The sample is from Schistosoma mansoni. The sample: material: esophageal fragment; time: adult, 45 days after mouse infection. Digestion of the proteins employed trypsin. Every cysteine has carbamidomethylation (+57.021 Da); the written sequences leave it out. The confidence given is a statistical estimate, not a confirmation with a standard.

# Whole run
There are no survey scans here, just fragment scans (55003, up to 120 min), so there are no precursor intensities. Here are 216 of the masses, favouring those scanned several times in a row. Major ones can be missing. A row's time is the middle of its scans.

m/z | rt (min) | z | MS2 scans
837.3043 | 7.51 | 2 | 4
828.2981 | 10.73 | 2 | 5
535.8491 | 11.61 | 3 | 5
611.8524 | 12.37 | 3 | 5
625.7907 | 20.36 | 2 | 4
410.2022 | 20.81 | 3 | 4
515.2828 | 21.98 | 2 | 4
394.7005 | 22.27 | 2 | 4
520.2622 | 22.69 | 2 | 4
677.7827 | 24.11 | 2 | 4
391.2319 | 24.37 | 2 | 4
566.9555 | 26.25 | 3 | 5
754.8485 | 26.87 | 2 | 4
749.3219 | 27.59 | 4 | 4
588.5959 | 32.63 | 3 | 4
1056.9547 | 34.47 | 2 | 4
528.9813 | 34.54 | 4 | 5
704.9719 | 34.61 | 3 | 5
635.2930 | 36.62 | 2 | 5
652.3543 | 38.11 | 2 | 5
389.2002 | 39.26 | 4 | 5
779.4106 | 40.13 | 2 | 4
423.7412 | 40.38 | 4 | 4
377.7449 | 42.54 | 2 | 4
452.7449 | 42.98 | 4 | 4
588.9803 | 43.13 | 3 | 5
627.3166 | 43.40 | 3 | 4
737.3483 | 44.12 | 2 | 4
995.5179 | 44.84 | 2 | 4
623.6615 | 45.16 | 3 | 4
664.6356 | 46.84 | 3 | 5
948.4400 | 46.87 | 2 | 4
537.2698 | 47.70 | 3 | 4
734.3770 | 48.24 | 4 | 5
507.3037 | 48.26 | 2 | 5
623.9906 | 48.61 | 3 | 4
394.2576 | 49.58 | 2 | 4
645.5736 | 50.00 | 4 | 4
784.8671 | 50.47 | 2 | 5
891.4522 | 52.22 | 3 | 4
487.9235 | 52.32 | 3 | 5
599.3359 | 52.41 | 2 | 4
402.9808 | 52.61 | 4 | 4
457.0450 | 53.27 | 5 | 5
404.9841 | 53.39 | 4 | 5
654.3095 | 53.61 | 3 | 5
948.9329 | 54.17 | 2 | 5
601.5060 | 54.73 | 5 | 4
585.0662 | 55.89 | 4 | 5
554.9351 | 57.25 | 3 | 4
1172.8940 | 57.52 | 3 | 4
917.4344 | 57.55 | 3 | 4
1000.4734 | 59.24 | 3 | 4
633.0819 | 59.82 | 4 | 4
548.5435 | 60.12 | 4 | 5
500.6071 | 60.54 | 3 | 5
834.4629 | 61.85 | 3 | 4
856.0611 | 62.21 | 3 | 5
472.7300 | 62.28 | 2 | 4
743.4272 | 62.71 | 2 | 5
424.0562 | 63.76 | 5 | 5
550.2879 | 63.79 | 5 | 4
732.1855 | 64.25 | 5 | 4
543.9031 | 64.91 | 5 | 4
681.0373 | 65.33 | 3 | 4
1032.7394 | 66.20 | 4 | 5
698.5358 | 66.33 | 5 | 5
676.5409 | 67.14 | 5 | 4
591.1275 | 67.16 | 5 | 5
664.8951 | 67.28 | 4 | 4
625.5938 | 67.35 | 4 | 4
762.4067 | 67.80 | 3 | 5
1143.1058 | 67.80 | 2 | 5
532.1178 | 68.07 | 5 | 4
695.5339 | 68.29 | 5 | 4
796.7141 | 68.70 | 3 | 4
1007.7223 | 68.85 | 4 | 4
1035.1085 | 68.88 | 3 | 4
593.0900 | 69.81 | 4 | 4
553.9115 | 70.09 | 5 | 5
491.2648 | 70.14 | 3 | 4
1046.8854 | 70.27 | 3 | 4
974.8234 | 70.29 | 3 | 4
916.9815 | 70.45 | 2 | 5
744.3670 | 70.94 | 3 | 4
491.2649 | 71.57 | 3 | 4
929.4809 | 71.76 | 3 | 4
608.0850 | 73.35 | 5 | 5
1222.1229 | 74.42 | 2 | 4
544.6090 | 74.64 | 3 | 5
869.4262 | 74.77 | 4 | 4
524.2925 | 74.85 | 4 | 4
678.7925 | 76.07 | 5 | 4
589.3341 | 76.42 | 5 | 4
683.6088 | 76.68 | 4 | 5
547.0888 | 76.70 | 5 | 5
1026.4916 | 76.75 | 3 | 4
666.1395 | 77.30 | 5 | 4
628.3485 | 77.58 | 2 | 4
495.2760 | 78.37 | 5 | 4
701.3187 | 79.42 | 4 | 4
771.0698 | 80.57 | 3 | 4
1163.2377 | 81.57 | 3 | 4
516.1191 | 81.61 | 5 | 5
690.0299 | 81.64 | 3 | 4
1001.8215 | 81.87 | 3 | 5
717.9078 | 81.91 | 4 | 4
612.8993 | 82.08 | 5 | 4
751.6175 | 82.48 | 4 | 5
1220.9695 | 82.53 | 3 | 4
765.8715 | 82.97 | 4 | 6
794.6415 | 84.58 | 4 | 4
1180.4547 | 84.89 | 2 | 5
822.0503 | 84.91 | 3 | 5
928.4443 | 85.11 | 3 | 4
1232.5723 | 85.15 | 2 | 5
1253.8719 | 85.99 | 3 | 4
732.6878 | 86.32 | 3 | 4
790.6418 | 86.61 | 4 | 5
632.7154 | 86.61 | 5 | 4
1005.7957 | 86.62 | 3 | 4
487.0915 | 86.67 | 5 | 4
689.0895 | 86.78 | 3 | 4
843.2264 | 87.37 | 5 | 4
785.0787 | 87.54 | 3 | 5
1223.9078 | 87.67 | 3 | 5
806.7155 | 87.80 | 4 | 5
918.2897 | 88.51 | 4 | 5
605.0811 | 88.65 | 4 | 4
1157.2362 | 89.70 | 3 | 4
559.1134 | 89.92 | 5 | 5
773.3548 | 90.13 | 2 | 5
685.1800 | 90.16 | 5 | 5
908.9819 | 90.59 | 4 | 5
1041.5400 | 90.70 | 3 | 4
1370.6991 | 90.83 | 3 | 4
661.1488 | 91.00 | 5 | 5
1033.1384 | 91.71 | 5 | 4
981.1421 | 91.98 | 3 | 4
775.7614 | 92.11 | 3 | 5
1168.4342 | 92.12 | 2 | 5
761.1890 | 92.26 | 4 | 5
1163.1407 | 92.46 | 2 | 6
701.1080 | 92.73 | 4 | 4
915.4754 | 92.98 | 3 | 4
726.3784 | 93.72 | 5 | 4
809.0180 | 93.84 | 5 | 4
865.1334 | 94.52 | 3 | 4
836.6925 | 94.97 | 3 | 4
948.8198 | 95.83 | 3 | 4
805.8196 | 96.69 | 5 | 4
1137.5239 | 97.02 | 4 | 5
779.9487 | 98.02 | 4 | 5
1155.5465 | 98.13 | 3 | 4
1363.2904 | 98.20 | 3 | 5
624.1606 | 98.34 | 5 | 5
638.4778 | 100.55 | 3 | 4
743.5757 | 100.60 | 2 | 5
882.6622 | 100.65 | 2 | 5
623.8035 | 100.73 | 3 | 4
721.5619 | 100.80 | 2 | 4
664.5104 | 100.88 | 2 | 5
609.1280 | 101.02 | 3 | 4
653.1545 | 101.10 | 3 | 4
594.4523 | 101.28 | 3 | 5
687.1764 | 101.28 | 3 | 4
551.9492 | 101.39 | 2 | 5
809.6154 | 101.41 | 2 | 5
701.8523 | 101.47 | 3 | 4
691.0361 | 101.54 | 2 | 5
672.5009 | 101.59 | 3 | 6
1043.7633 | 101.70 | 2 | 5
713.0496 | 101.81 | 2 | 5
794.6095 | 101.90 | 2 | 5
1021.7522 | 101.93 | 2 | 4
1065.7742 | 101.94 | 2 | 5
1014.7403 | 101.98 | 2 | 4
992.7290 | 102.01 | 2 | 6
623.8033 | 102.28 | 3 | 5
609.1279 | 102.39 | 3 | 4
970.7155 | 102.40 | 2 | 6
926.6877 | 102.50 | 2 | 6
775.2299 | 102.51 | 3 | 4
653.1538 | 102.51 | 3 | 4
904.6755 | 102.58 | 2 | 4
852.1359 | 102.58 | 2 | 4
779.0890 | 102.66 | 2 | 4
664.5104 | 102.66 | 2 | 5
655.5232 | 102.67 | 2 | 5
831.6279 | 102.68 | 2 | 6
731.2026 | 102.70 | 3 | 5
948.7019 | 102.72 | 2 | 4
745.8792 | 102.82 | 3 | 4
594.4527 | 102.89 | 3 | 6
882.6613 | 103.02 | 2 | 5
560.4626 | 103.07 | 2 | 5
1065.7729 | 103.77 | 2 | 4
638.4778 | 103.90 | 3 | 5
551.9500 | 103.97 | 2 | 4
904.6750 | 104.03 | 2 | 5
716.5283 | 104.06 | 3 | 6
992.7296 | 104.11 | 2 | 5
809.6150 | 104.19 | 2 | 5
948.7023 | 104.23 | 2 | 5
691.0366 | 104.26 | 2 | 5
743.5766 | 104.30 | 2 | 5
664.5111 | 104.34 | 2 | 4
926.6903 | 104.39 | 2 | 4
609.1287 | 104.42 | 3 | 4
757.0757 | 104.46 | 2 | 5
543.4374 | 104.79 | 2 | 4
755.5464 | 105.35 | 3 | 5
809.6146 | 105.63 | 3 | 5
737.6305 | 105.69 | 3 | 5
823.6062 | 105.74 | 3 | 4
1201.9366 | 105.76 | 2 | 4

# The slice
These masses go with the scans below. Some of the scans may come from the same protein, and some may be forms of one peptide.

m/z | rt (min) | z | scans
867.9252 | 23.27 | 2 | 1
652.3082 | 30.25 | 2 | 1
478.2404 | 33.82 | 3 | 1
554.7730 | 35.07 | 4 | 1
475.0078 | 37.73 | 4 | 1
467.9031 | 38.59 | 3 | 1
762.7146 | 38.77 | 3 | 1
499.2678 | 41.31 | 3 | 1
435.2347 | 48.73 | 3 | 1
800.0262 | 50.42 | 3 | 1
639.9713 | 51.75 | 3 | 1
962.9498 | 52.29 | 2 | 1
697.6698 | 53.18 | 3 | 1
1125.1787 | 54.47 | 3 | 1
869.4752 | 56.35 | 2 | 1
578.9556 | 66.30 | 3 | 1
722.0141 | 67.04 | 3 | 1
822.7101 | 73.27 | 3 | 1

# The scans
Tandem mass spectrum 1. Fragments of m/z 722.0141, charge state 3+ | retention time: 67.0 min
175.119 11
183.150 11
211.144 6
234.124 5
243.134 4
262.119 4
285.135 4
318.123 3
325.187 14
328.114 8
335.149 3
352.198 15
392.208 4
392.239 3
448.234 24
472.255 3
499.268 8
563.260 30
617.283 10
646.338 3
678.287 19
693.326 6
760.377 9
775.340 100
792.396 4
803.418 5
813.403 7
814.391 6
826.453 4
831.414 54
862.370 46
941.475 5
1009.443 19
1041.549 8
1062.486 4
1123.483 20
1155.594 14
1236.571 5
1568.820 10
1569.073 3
Candidate: TLHFFNAPLNFSPDDICR [99%]
Protein: Heterogeneous nuclear ribonucleoprotein l (Hnrnp l), putative (A0A3Q0KBW8)
Ions assigned: 175.119 (y1), 335.149 (y2), 448.234 (y3), 563.260 (y4), 678.287 (y5), 775.340 (y6), 862.370 (y7), 1009.443 (y8), 1123.483 (y9), 1236.571 (y10), 352.198 (b3), 499.268 (b4), 646.338 (b5), 760.377 (b6), 831.414 (b7), 1041.549 (b9), 1155.594 (b10), 318.123 (y2-NH3), 813.403 (b7-H2O), 814.391 (b7-NH3), 803.418 (a7), 183.150 (internal PL-CO), 211.144 (internal PL), 234.124 (internal FN-CO), 262.119 (internal FN), 285.135 (internal HF), 325.187 (internal PLN), 328.114 (internal PDD), 472.255 (internal PLNF)

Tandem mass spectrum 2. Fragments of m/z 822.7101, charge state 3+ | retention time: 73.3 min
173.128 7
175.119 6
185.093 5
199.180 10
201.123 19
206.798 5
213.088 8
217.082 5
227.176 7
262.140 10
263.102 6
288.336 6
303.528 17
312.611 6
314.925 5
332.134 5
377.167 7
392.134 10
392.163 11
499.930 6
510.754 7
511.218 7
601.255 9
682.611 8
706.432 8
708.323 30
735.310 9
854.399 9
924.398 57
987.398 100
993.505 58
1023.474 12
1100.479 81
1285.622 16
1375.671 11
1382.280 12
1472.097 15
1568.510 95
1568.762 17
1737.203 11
Candidate: MAHNFVDGDLIETVTDLSMDDK [90%]
Protein: DNA damage-binding protein 1 (A0A3Q0KTB3)
Ions assigned: 262.140 (y2), 377.167 (y3), 708.323 (y6), 924.398 (y8), 1023.474 (y9), 601.255 (b5), 987.398 (b9), 1100.479 (b10), 173.128 (internal TV-CO), 199.180 (internal LI-CO), 201.123 (internal TV), 217.082 (internal TD), 227.176 (internal LI)

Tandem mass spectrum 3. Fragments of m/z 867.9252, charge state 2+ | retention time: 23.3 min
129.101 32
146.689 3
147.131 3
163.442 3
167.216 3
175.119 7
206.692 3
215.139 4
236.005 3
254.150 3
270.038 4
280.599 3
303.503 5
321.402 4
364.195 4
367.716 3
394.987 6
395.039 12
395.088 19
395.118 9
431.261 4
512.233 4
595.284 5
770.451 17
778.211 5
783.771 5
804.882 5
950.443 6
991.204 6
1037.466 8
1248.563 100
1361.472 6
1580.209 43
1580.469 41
Candidate: LTGSKPNSSGVSGEMQR [90%]
Protein: DNA damage-binding protein 1 (A0A3Q0KTB3)
Ions assigned: 175.119 (y1), 950.443 (y9), 1037.466 (y10), 1248.563 (y12), 215.139 (b2), 254.150 (b3-H2O)

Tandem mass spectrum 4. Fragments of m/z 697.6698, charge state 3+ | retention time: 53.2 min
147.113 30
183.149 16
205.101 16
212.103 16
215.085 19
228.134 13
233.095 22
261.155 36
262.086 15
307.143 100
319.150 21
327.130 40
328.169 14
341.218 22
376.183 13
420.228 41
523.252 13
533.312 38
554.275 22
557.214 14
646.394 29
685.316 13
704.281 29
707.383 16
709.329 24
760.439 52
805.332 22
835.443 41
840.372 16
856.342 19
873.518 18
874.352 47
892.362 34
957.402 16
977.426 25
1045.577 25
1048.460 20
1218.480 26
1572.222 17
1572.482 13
Candidate: TCTGHFTSPNDLNLLICK [99%]
Protein: DNA damage-binding protein 1 (A0A3Q0KTB3)
Ions assigned: 147.113 (y1), 307.143 (y2), 420.228 (y3), 533.312 (y4), 646.394 (y5), 760.439 (y6), 873.518 (y7), 262.086 (b2), 557.214 (b5), 704.281 (b6), 805.332 (b7), 892.362 (b8), 1218.480 (b11), 874.352 (b8-H2O), 212.103 (internal PN), 228.134 (internal LN), 327.130 (internal PND), 341.218 (internal LNL)

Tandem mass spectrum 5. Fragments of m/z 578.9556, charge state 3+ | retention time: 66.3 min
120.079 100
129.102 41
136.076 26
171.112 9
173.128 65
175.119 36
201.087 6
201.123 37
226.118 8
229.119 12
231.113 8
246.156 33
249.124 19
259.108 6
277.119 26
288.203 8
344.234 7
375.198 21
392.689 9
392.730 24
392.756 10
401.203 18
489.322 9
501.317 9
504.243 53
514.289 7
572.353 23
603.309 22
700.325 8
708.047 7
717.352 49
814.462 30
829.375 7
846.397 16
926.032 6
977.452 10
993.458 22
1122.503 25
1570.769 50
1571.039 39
Candidate: SLEALVEFENVEEAR [99%]
Protein: Heterogeneous nuclear ribonucleoprotein l (Hnrnp l), putative (A0A3Q0KBW8)
Ions assigned: 175.119 (y1), 246.156 (y2), 375.198 (y3), 504.243 (y4), 603.309 (y5), 717.352 (y6), 846.397 (y7), 993.458 (y8), 1122.503 (y9), 201.123 (b2), 401.203 (b4), 514.289 (b5), 700.325 (y6-NH3), 829.375 (y7-NH3), 173.128 (a2), 201.087 (internal EA), 229.119 (internal VE), 249.124 (internal EF-CO), 259.108 (internal EF-H2O), 277.119 (internal EF), 120.079 (imm. F)

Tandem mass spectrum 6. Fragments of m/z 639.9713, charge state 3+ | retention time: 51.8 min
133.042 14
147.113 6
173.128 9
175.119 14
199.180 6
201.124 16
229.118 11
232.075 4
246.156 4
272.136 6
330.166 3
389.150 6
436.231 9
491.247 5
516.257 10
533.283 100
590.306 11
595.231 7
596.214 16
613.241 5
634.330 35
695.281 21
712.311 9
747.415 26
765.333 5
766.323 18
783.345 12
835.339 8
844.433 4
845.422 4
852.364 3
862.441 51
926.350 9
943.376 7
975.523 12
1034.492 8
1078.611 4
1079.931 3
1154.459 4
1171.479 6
Candidate: QMSHEVACIDLTPFNR [99%]
Protein: DNA damage-binding protein 1 (A0A3Q0KTB3)
Ions assigned: 175.119 (y1), 436.231 (y3), 533.283 (y4), 634.330 (y5), 747.415 (y6), 862.441 (y7), 975.523 (y8), 613.241 (b5), 712.311 (b6), 783.345 (b7), 943.376 (b8), 1171.479 (b10), 272.136 (y2-NH3), 516.257 (y4-NH3), 844.433 (y7-H2O), 845.422 (y7-NH3), 595.231 (b5-H2O), 596.214 (b5-NH3), 695.281 (b6-NH3), 765.333 (b7-H2O), 766.323 (b7-NH3), 926.350 (b8-NH3), 1154.459 (b10-NH3), 201.124 (internal EV-CO), 229.118 (internal EV), 232.075 (internal AC), 330.166 (internal DLT), 389.150 (internal CID), 133.042 (imm. C(cam))

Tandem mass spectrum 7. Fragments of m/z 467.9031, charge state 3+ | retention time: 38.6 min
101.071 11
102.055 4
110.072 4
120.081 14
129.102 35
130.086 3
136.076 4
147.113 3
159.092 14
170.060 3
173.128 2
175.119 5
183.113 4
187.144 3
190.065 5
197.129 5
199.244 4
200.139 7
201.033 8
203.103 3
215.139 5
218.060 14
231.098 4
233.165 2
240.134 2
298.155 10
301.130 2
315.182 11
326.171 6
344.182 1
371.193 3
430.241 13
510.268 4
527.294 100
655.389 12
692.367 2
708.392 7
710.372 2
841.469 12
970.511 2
Candidate: GCLTEWKPPTGR [99%]
Protein: DNA damage-binding protein 1 (A0A3Q0KTB3)
Ions assigned: 175.119 (y1), 430.241 (y4), 527.294 (y5), 655.389 (y6), 841.469 (y7), 970.511 (y8), 218.060 (b2), 510.268 (y5-NH3), 190.065 (a2), 187.144 (internal LT-CO), 197.129 (internal LT-H2O), 203.103 (internal TE-CO), 215.139 (internal LT), 231.098 (internal TE), 315.182 (internal WK), 326.171 (internal LTE-H2O), 344.182 (internal LTE), 102.055 (imm. E), 159.092 (imm. W)

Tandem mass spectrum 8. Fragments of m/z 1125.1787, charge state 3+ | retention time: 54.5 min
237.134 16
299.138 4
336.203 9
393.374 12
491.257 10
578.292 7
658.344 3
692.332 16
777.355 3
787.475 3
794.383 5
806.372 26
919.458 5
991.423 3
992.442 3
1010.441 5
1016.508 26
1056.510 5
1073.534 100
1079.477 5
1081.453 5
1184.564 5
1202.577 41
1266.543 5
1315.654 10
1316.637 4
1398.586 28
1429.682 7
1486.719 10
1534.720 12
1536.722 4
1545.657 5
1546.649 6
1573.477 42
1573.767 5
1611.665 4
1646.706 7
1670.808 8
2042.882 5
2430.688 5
Candidate: VHVTQNDSESWDFTGPSGNLEGPLNNSSTQR [99%]
Protein: Heterogeneous nuclear ribonucleoprotein l (Hnrnp l), putative (A0A3Q0KBW8)
Ions assigned: 491.257 (y4), 578.292 (y5), 692.332 (y6), 806.372 (y7), 919.458 (y8), 1016.508 (y9), 1073.534 (y10), 1202.577 (y11), 1315.654 (y12), 1429.682 (y13), 1486.719 (y14), 1573.767 (y15), 1670.808 (y16), 237.134 (b2), 336.203 (b3), 794.383 (b7), 1010.441 (b9), 1398.586 (b12), 1545.657 (b13), 1646.706 (b14), 1056.510 (y10-NH3), 1184.564 (y11-H2O), 777.355 (b7-NH3), 992.442 (b9-H2O), 1079.477 (b10-H2O), 1266.543 (b11-NH3), 1546.649 (b13 isotope)

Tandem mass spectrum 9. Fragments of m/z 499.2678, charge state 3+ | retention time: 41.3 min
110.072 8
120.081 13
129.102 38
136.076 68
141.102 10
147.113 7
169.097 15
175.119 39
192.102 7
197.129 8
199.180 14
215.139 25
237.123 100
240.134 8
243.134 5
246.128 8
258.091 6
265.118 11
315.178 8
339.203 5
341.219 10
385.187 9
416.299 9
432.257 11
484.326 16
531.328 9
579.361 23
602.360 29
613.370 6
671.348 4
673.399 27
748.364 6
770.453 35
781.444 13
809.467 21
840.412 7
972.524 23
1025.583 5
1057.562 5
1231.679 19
Candidate: TYEIYGREPVLR [90%]
Protein: DNA damage-binding protein 1 (A0A3Q0KTB3)
Ions assigned: 175.119 (y1), 484.326 (y4), 613.370 (y5), 1231.679 (y10), 265.118 (b2), 809.467 (y7-NH3), 972.524 (y8-NH3), 237.123 (a2), 197.129 (internal PV), 215.139 (internal EI-CO), 243.134 (internal EI), 136.076 (imm. Y)
Apparently also in the isolation window: LLPAAVVASR [z=2] - 432.257 (y4), 531.328 (y5), 602.360 (y6), 673.399 (y7), 770.453 (y8)

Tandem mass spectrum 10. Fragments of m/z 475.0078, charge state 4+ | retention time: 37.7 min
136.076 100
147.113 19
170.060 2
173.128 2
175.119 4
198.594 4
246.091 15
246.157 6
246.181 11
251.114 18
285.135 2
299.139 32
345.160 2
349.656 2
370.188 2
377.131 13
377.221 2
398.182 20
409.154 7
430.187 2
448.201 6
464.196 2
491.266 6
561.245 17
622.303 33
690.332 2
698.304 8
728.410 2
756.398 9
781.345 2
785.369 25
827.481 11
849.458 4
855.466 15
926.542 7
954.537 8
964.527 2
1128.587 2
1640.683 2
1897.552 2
Candidate: [Acetyl]-AHFYHVTTQRPTAVVK [90%]
Protein: DNA damage-binding protein 1 (A0A3Q0KTB3)
Ions assigned: 147.113 (y1), 246.181 (y2), 173.128 (y3++), 251.114 (b2), 398.182 (b3), 561.245 (b4), 698.304 (b5), 349.656 (b5++), 370.188 (a3), 285.135 (internal HF), 448.201 (internal HFY), 136.076 (imm. Y)

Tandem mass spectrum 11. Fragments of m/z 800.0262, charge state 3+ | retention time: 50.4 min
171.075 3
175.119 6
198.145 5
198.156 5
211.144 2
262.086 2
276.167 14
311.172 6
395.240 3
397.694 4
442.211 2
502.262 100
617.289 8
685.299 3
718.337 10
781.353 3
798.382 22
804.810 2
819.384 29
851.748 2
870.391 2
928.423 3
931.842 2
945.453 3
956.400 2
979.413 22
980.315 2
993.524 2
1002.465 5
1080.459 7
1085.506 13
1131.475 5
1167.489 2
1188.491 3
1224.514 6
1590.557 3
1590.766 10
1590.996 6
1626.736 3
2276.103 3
Candidate: IPVNMNEFGTAGSTCTTDPETR [99%]
Protein: DNA damage-binding protein 1 (A0A3Q0KTB3)
Ions assigned: 175.119 (y1), 276.167 (y2), 502.262 (y4), 617.289 (y5), 718.337 (y6), 819.384 (y7), 979.413 (y8), 1080.459 (y9), 1167.489 (y10), 1224.514 (y11), 211.144 (b2), 798.382 (b7), 945.453 (b8), 1002.465 (b9), 781.353 (b7-NH3), 928.423 (b8-NH3), 1085.506 (b10-H2O), 262.086 (internal TC), 311.172 (internal PVN), 442.211 (internal PVNM), 685.299 (internal PVNMNE)

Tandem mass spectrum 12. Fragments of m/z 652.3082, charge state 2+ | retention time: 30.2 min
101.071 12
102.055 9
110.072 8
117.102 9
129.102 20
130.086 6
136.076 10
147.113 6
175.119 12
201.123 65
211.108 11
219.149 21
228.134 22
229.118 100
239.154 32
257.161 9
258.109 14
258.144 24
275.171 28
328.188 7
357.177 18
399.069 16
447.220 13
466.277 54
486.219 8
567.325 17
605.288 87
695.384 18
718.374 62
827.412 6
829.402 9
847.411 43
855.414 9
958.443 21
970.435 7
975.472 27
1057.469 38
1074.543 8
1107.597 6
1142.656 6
Candidate: VFSDCGATPPPR [99%]
Protein: Heterogeneous nuclear ribonucleoprotein l (Hnrnp l), putative (A0A3Q0KBW8)
Ions assigned: 175.119 (y1), 466.277 (y4), 567.325 (y5), 695.384 (y7), 855.414 (y8), 970.435 (y9), 1057.469 (y10), 219.149 (a2)
Apparently also in the isolation window: VEVQEIGTGDQK [z=2] - 147.113 (y1), 229.118 (b2), 275.171 (y2), 328.188 (b3), 447.220 (y4), 605.288 (y6), 718.374 (y7), 847.411 (y8), 975.472 (y9), 1074.543 (y10)

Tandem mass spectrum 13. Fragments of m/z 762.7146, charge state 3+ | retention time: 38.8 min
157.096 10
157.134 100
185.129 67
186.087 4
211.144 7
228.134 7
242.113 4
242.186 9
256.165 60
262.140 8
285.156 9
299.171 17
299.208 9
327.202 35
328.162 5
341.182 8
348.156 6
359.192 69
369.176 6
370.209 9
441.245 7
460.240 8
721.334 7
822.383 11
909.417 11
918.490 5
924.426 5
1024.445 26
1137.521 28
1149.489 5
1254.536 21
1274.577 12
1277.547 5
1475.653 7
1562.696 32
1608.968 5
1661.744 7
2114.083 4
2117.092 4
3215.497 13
Candidate: AIAAINAVSSNHLDSTSSSTPDK [99%]
Protein: DNA damage-binding protein 1 (A0A3Q0KTB3)
Ions assigned: 262.140 (y2), 359.192 (y3), 460.240 (y4), 721.334 (y7), 822.383 (y8), 909.417 (y9), 1024.445 (y10), 1137.521 (y11), 1274.577 (y12), 1475.653 (y14), 1562.696 (y15), 1661.744 (y16), 185.129 (b2), 256.165 (b3), 327.202 (b4), 341.182 (y3-H2O), 157.134 (a2), 299.208 (a4), 186.087 (internal NA), 228.134 (internal IN), 285.156 (internal NAV), 299.171 (internal AIN), 370.209 (internal AAIN)

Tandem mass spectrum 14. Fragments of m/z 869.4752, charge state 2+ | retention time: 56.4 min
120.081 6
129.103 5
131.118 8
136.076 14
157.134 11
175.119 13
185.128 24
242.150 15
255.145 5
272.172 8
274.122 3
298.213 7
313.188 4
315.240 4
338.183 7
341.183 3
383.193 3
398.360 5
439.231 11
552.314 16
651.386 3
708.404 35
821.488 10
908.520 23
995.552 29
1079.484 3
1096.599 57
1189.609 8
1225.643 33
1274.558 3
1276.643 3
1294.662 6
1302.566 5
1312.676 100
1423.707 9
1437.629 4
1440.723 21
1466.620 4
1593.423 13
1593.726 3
Candidate: LALQSETSSLGVITYR [99%]
Protein: DNA damage-binding protein 1 (A0A3Q0KTB3)
Ions assigned: 175.119 (y1), 338.183 (y2), 439.231 (y3), 552.314 (y4), 651.386 (y5), 708.404 (y6), 821.488 (y7), 908.520 (y8), 995.552 (y9), 1096.599 (y10), 1225.643 (y11), 1312.676 (y12), 1440.723 (y13), 185.128 (b2), 298.213 (b3), 1294.662 (y12-H2O), 1423.707 (y13-NH3), 157.134 (a2), 242.150 (internal LQ), 313.188 (internal ALQ), 136.076 (imm. Y)

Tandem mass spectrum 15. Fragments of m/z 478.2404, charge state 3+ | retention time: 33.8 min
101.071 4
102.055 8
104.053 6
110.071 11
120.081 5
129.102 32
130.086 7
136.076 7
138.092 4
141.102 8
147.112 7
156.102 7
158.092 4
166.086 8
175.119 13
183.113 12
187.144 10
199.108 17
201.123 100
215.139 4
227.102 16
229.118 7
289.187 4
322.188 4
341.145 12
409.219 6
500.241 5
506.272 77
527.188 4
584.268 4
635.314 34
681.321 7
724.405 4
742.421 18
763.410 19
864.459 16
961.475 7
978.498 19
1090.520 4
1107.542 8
Candidate: DLPENTKEPSFR [99%]
Protein: DNA damage-binding protein 1 (A0A3Q0KTB3)
Ions assigned: 175.119 (y1), 322.188 (y2), 409.219 (y3), 506.272 (y4), 635.314 (y5), 763.410 (y6), 864.459 (y7), 978.498 (y8), 1107.542 (y9), 229.118 (b2), 158.092 (y1-NH3), 961.475 (y8-NH3), 1090.520 (y9-NH3), 201.123 (a2), 199.108 (internal PE-CO), 227.102 (internal PE), 341.145 (internal PEN), 102.055 (imm. E), 120.081 (imm. F)

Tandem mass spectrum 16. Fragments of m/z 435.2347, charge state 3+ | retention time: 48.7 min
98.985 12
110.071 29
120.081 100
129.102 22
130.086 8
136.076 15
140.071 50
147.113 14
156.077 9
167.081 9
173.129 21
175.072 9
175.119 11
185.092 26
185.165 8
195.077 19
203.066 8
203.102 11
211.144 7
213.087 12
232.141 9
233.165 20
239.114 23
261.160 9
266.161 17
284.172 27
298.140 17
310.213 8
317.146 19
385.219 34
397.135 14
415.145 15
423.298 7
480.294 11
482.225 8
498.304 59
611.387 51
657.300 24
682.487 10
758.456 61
Candidate: ETDSLFLLTHK [99%]
Protein: DNA damage-binding protein 1 (A0A3Q0KTB3)
Ions assigned: 147.113 (y1), 284.172 (y2), 385.219 (y3), 498.304 (y4), 611.387 (y5), 758.456 (y6), 129.102 (y1-H2O), 130.086 (y1-NH3), 266.161 (y2-H2O), 480.294 (y4-H2O), 213.087 (b2-H2O), 415.145 (b4-H2O), 203.102 (a2), 175.072 (internal DS-CO), 203.066 (internal DS), 233.165 (internal LF-CO), 239.114 (internal TH), 261.160 (internal LF), 110.071 (imm. H), 120.081 (imm. F)

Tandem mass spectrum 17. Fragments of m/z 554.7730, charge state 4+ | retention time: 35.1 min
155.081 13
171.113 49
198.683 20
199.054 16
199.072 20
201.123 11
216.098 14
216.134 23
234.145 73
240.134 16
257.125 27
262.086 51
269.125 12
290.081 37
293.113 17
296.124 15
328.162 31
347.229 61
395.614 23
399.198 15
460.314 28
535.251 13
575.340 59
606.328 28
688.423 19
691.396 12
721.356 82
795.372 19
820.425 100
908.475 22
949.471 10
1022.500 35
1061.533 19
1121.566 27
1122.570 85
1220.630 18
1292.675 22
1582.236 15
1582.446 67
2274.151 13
Candidate: NEKPGGGSNGEKEDELDILSK [90%]
Protein: Heterogeneous nuclear ribonucleoprotein l (Hnrnp l), putative (A0A3Q0KBW8)
Ions assigned: 234.145 (y2), 347.229 (y3), 460.314 (y4), 575.340 (y5), 688.423 (y6), 1061.533 (y9), 216.134 (y2-H2O), 216.098 (a2), 269.125 (internal PGGG)
Apparently also in the isolation window: IGAQAVVDSEKSEISK [z=3] - 171.113 (b2), 691.396 (y6), 1022.500 (y9), 1121.566 (y10), 1220.630 (y11)

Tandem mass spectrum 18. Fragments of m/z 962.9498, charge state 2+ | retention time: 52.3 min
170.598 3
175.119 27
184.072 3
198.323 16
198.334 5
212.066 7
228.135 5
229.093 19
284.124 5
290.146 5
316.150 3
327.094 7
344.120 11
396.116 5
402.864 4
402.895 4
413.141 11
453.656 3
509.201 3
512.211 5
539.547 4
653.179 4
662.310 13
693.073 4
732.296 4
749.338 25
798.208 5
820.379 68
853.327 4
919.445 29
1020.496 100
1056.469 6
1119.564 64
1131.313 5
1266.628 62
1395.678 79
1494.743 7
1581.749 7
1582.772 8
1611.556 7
Candidate: NNDSVEFVTVASGSVEDR [99%]
Protein: DNA damage-binding protein 1 (A0A3Q0KTB3)
Ions assigned: 175.119 (y1), 290.146 (y2), 662.310 (y6), 749.338 (y7), 820.379 (y8), 919.445 (y9), 1020.496 (y10), 1119.564 (y11), 1266.628 (y12), 1395.678 (y13), 1494.743 (y14), 229.093 (b2), 344.120 (b3), 212.066 (b2-NH3), 327.094 (b3-NH3), 413.141 (b4-H2O), 512.211 (b5-H2O), 316.150 (internal SVE)

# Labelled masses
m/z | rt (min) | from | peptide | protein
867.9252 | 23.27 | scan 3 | LTGSKPNSSGVSGEMQR | DNA damage-binding protein 1 (A0A3Q0KTB3)
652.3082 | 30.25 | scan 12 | VFSDCGATPPPR | Heterogeneous nuclear ribonucleoprotein l (Hnrnp l), putative (A0A3Q0KBW8)
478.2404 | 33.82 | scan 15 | DLPENTKEPSFR | DNA damage-binding protein 1 (A0A3Q0KTB3)
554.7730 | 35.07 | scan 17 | NEKPGGGSNGEKEDELDILSK | Heterogeneous nuclear ribonucleoprotein l (Hnrnp l), putative (A0A3Q0KBW8)
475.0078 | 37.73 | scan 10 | [Acetyl]-AHFYHVTTQRPTAVVK | DNA damage-binding protein 1 (A0A3Q0KTB3)
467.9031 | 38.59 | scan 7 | GCLTEWKPPTGR | DNA damage-binding protein 1 (A0A3Q0KTB3)
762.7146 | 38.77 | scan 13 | AIAAINAVSSNHLDSTSSSTPDK | DNA damage-binding protein 1 (A0A3Q0KTB3)
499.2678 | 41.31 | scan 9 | TYEIYGREPVLR | DNA damage-binding protein 1 (A0A3Q0KTB3)
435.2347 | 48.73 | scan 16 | ETDSLFLLTHK | DNA damage-binding protein 1 (A0A3Q0KTB3)
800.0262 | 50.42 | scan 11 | IPVNMNEFGTAGSTCTTDPETR | DNA damage-binding protein 1 (A0A3Q0KTB3)
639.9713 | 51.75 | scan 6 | QMSHEVACIDLTPFNR | DNA damage-binding protein 1 (A0A3Q0KTB3)
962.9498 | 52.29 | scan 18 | NNDSVEFVTVASGSVEDR | DNA damage-binding protein 1 (A0A3Q0KTB3)
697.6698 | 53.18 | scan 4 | TCTGHFTSPNDLNLLICK | DNA damage-binding protein 1 (A0A3Q0KTB3)
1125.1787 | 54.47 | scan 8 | VHVTQNDSESWDFTGPSGNLEGPLNNSSTQR | Heterogeneous nuclear ribonucleoprotein l (Hnrnp l), putative (A0A3Q0KBW8)
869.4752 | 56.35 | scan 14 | LALQSETSSLGVITYR | DNA damage-binding protein 1 (A0A3Q0KTB3)
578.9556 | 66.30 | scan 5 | SLEALVEFENVEEAR | Heterogeneous nuclear ribonucleoprotein l (Hnrnp l), putative (A0A3Q0KBW8)
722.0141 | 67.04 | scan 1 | TLHFFNAPLNFSPDDICR | Heterogeneous nuclear ribonucleoprotein l (Hnrnp l), putative (A0A3Q0KBW8)
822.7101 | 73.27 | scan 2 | MAHNFVDGDLIETVTDLSMDDK | DNA damage-binding protein 1 (A0A3Q0KTB3)

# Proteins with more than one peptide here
- Scans 1, 5, 8, 12 and 17: 5 peptides of Heterogeneous nuclear ribonucleoprotein l (Hnrnp l), putative (A0A3Q0KBW8). These scans cover residues 186-200, 228-258, 527-556 and 645-665 of its 710 residues.
- Scans 2, 3, 4, 6, 7, 9, 10, 11, 13, 14, 15, 16 and 18: 13 peptides of DNA damage-binding protein 1 (A0A3Q0KTB3). These scans cover residues 2-35, 73-83, 94-111, 204-215, 529-540, 581-596, 599-621, 805-820, 1067-1078, 1159-1175, 1269-1290 and 1299-1320 of its 1338 residues.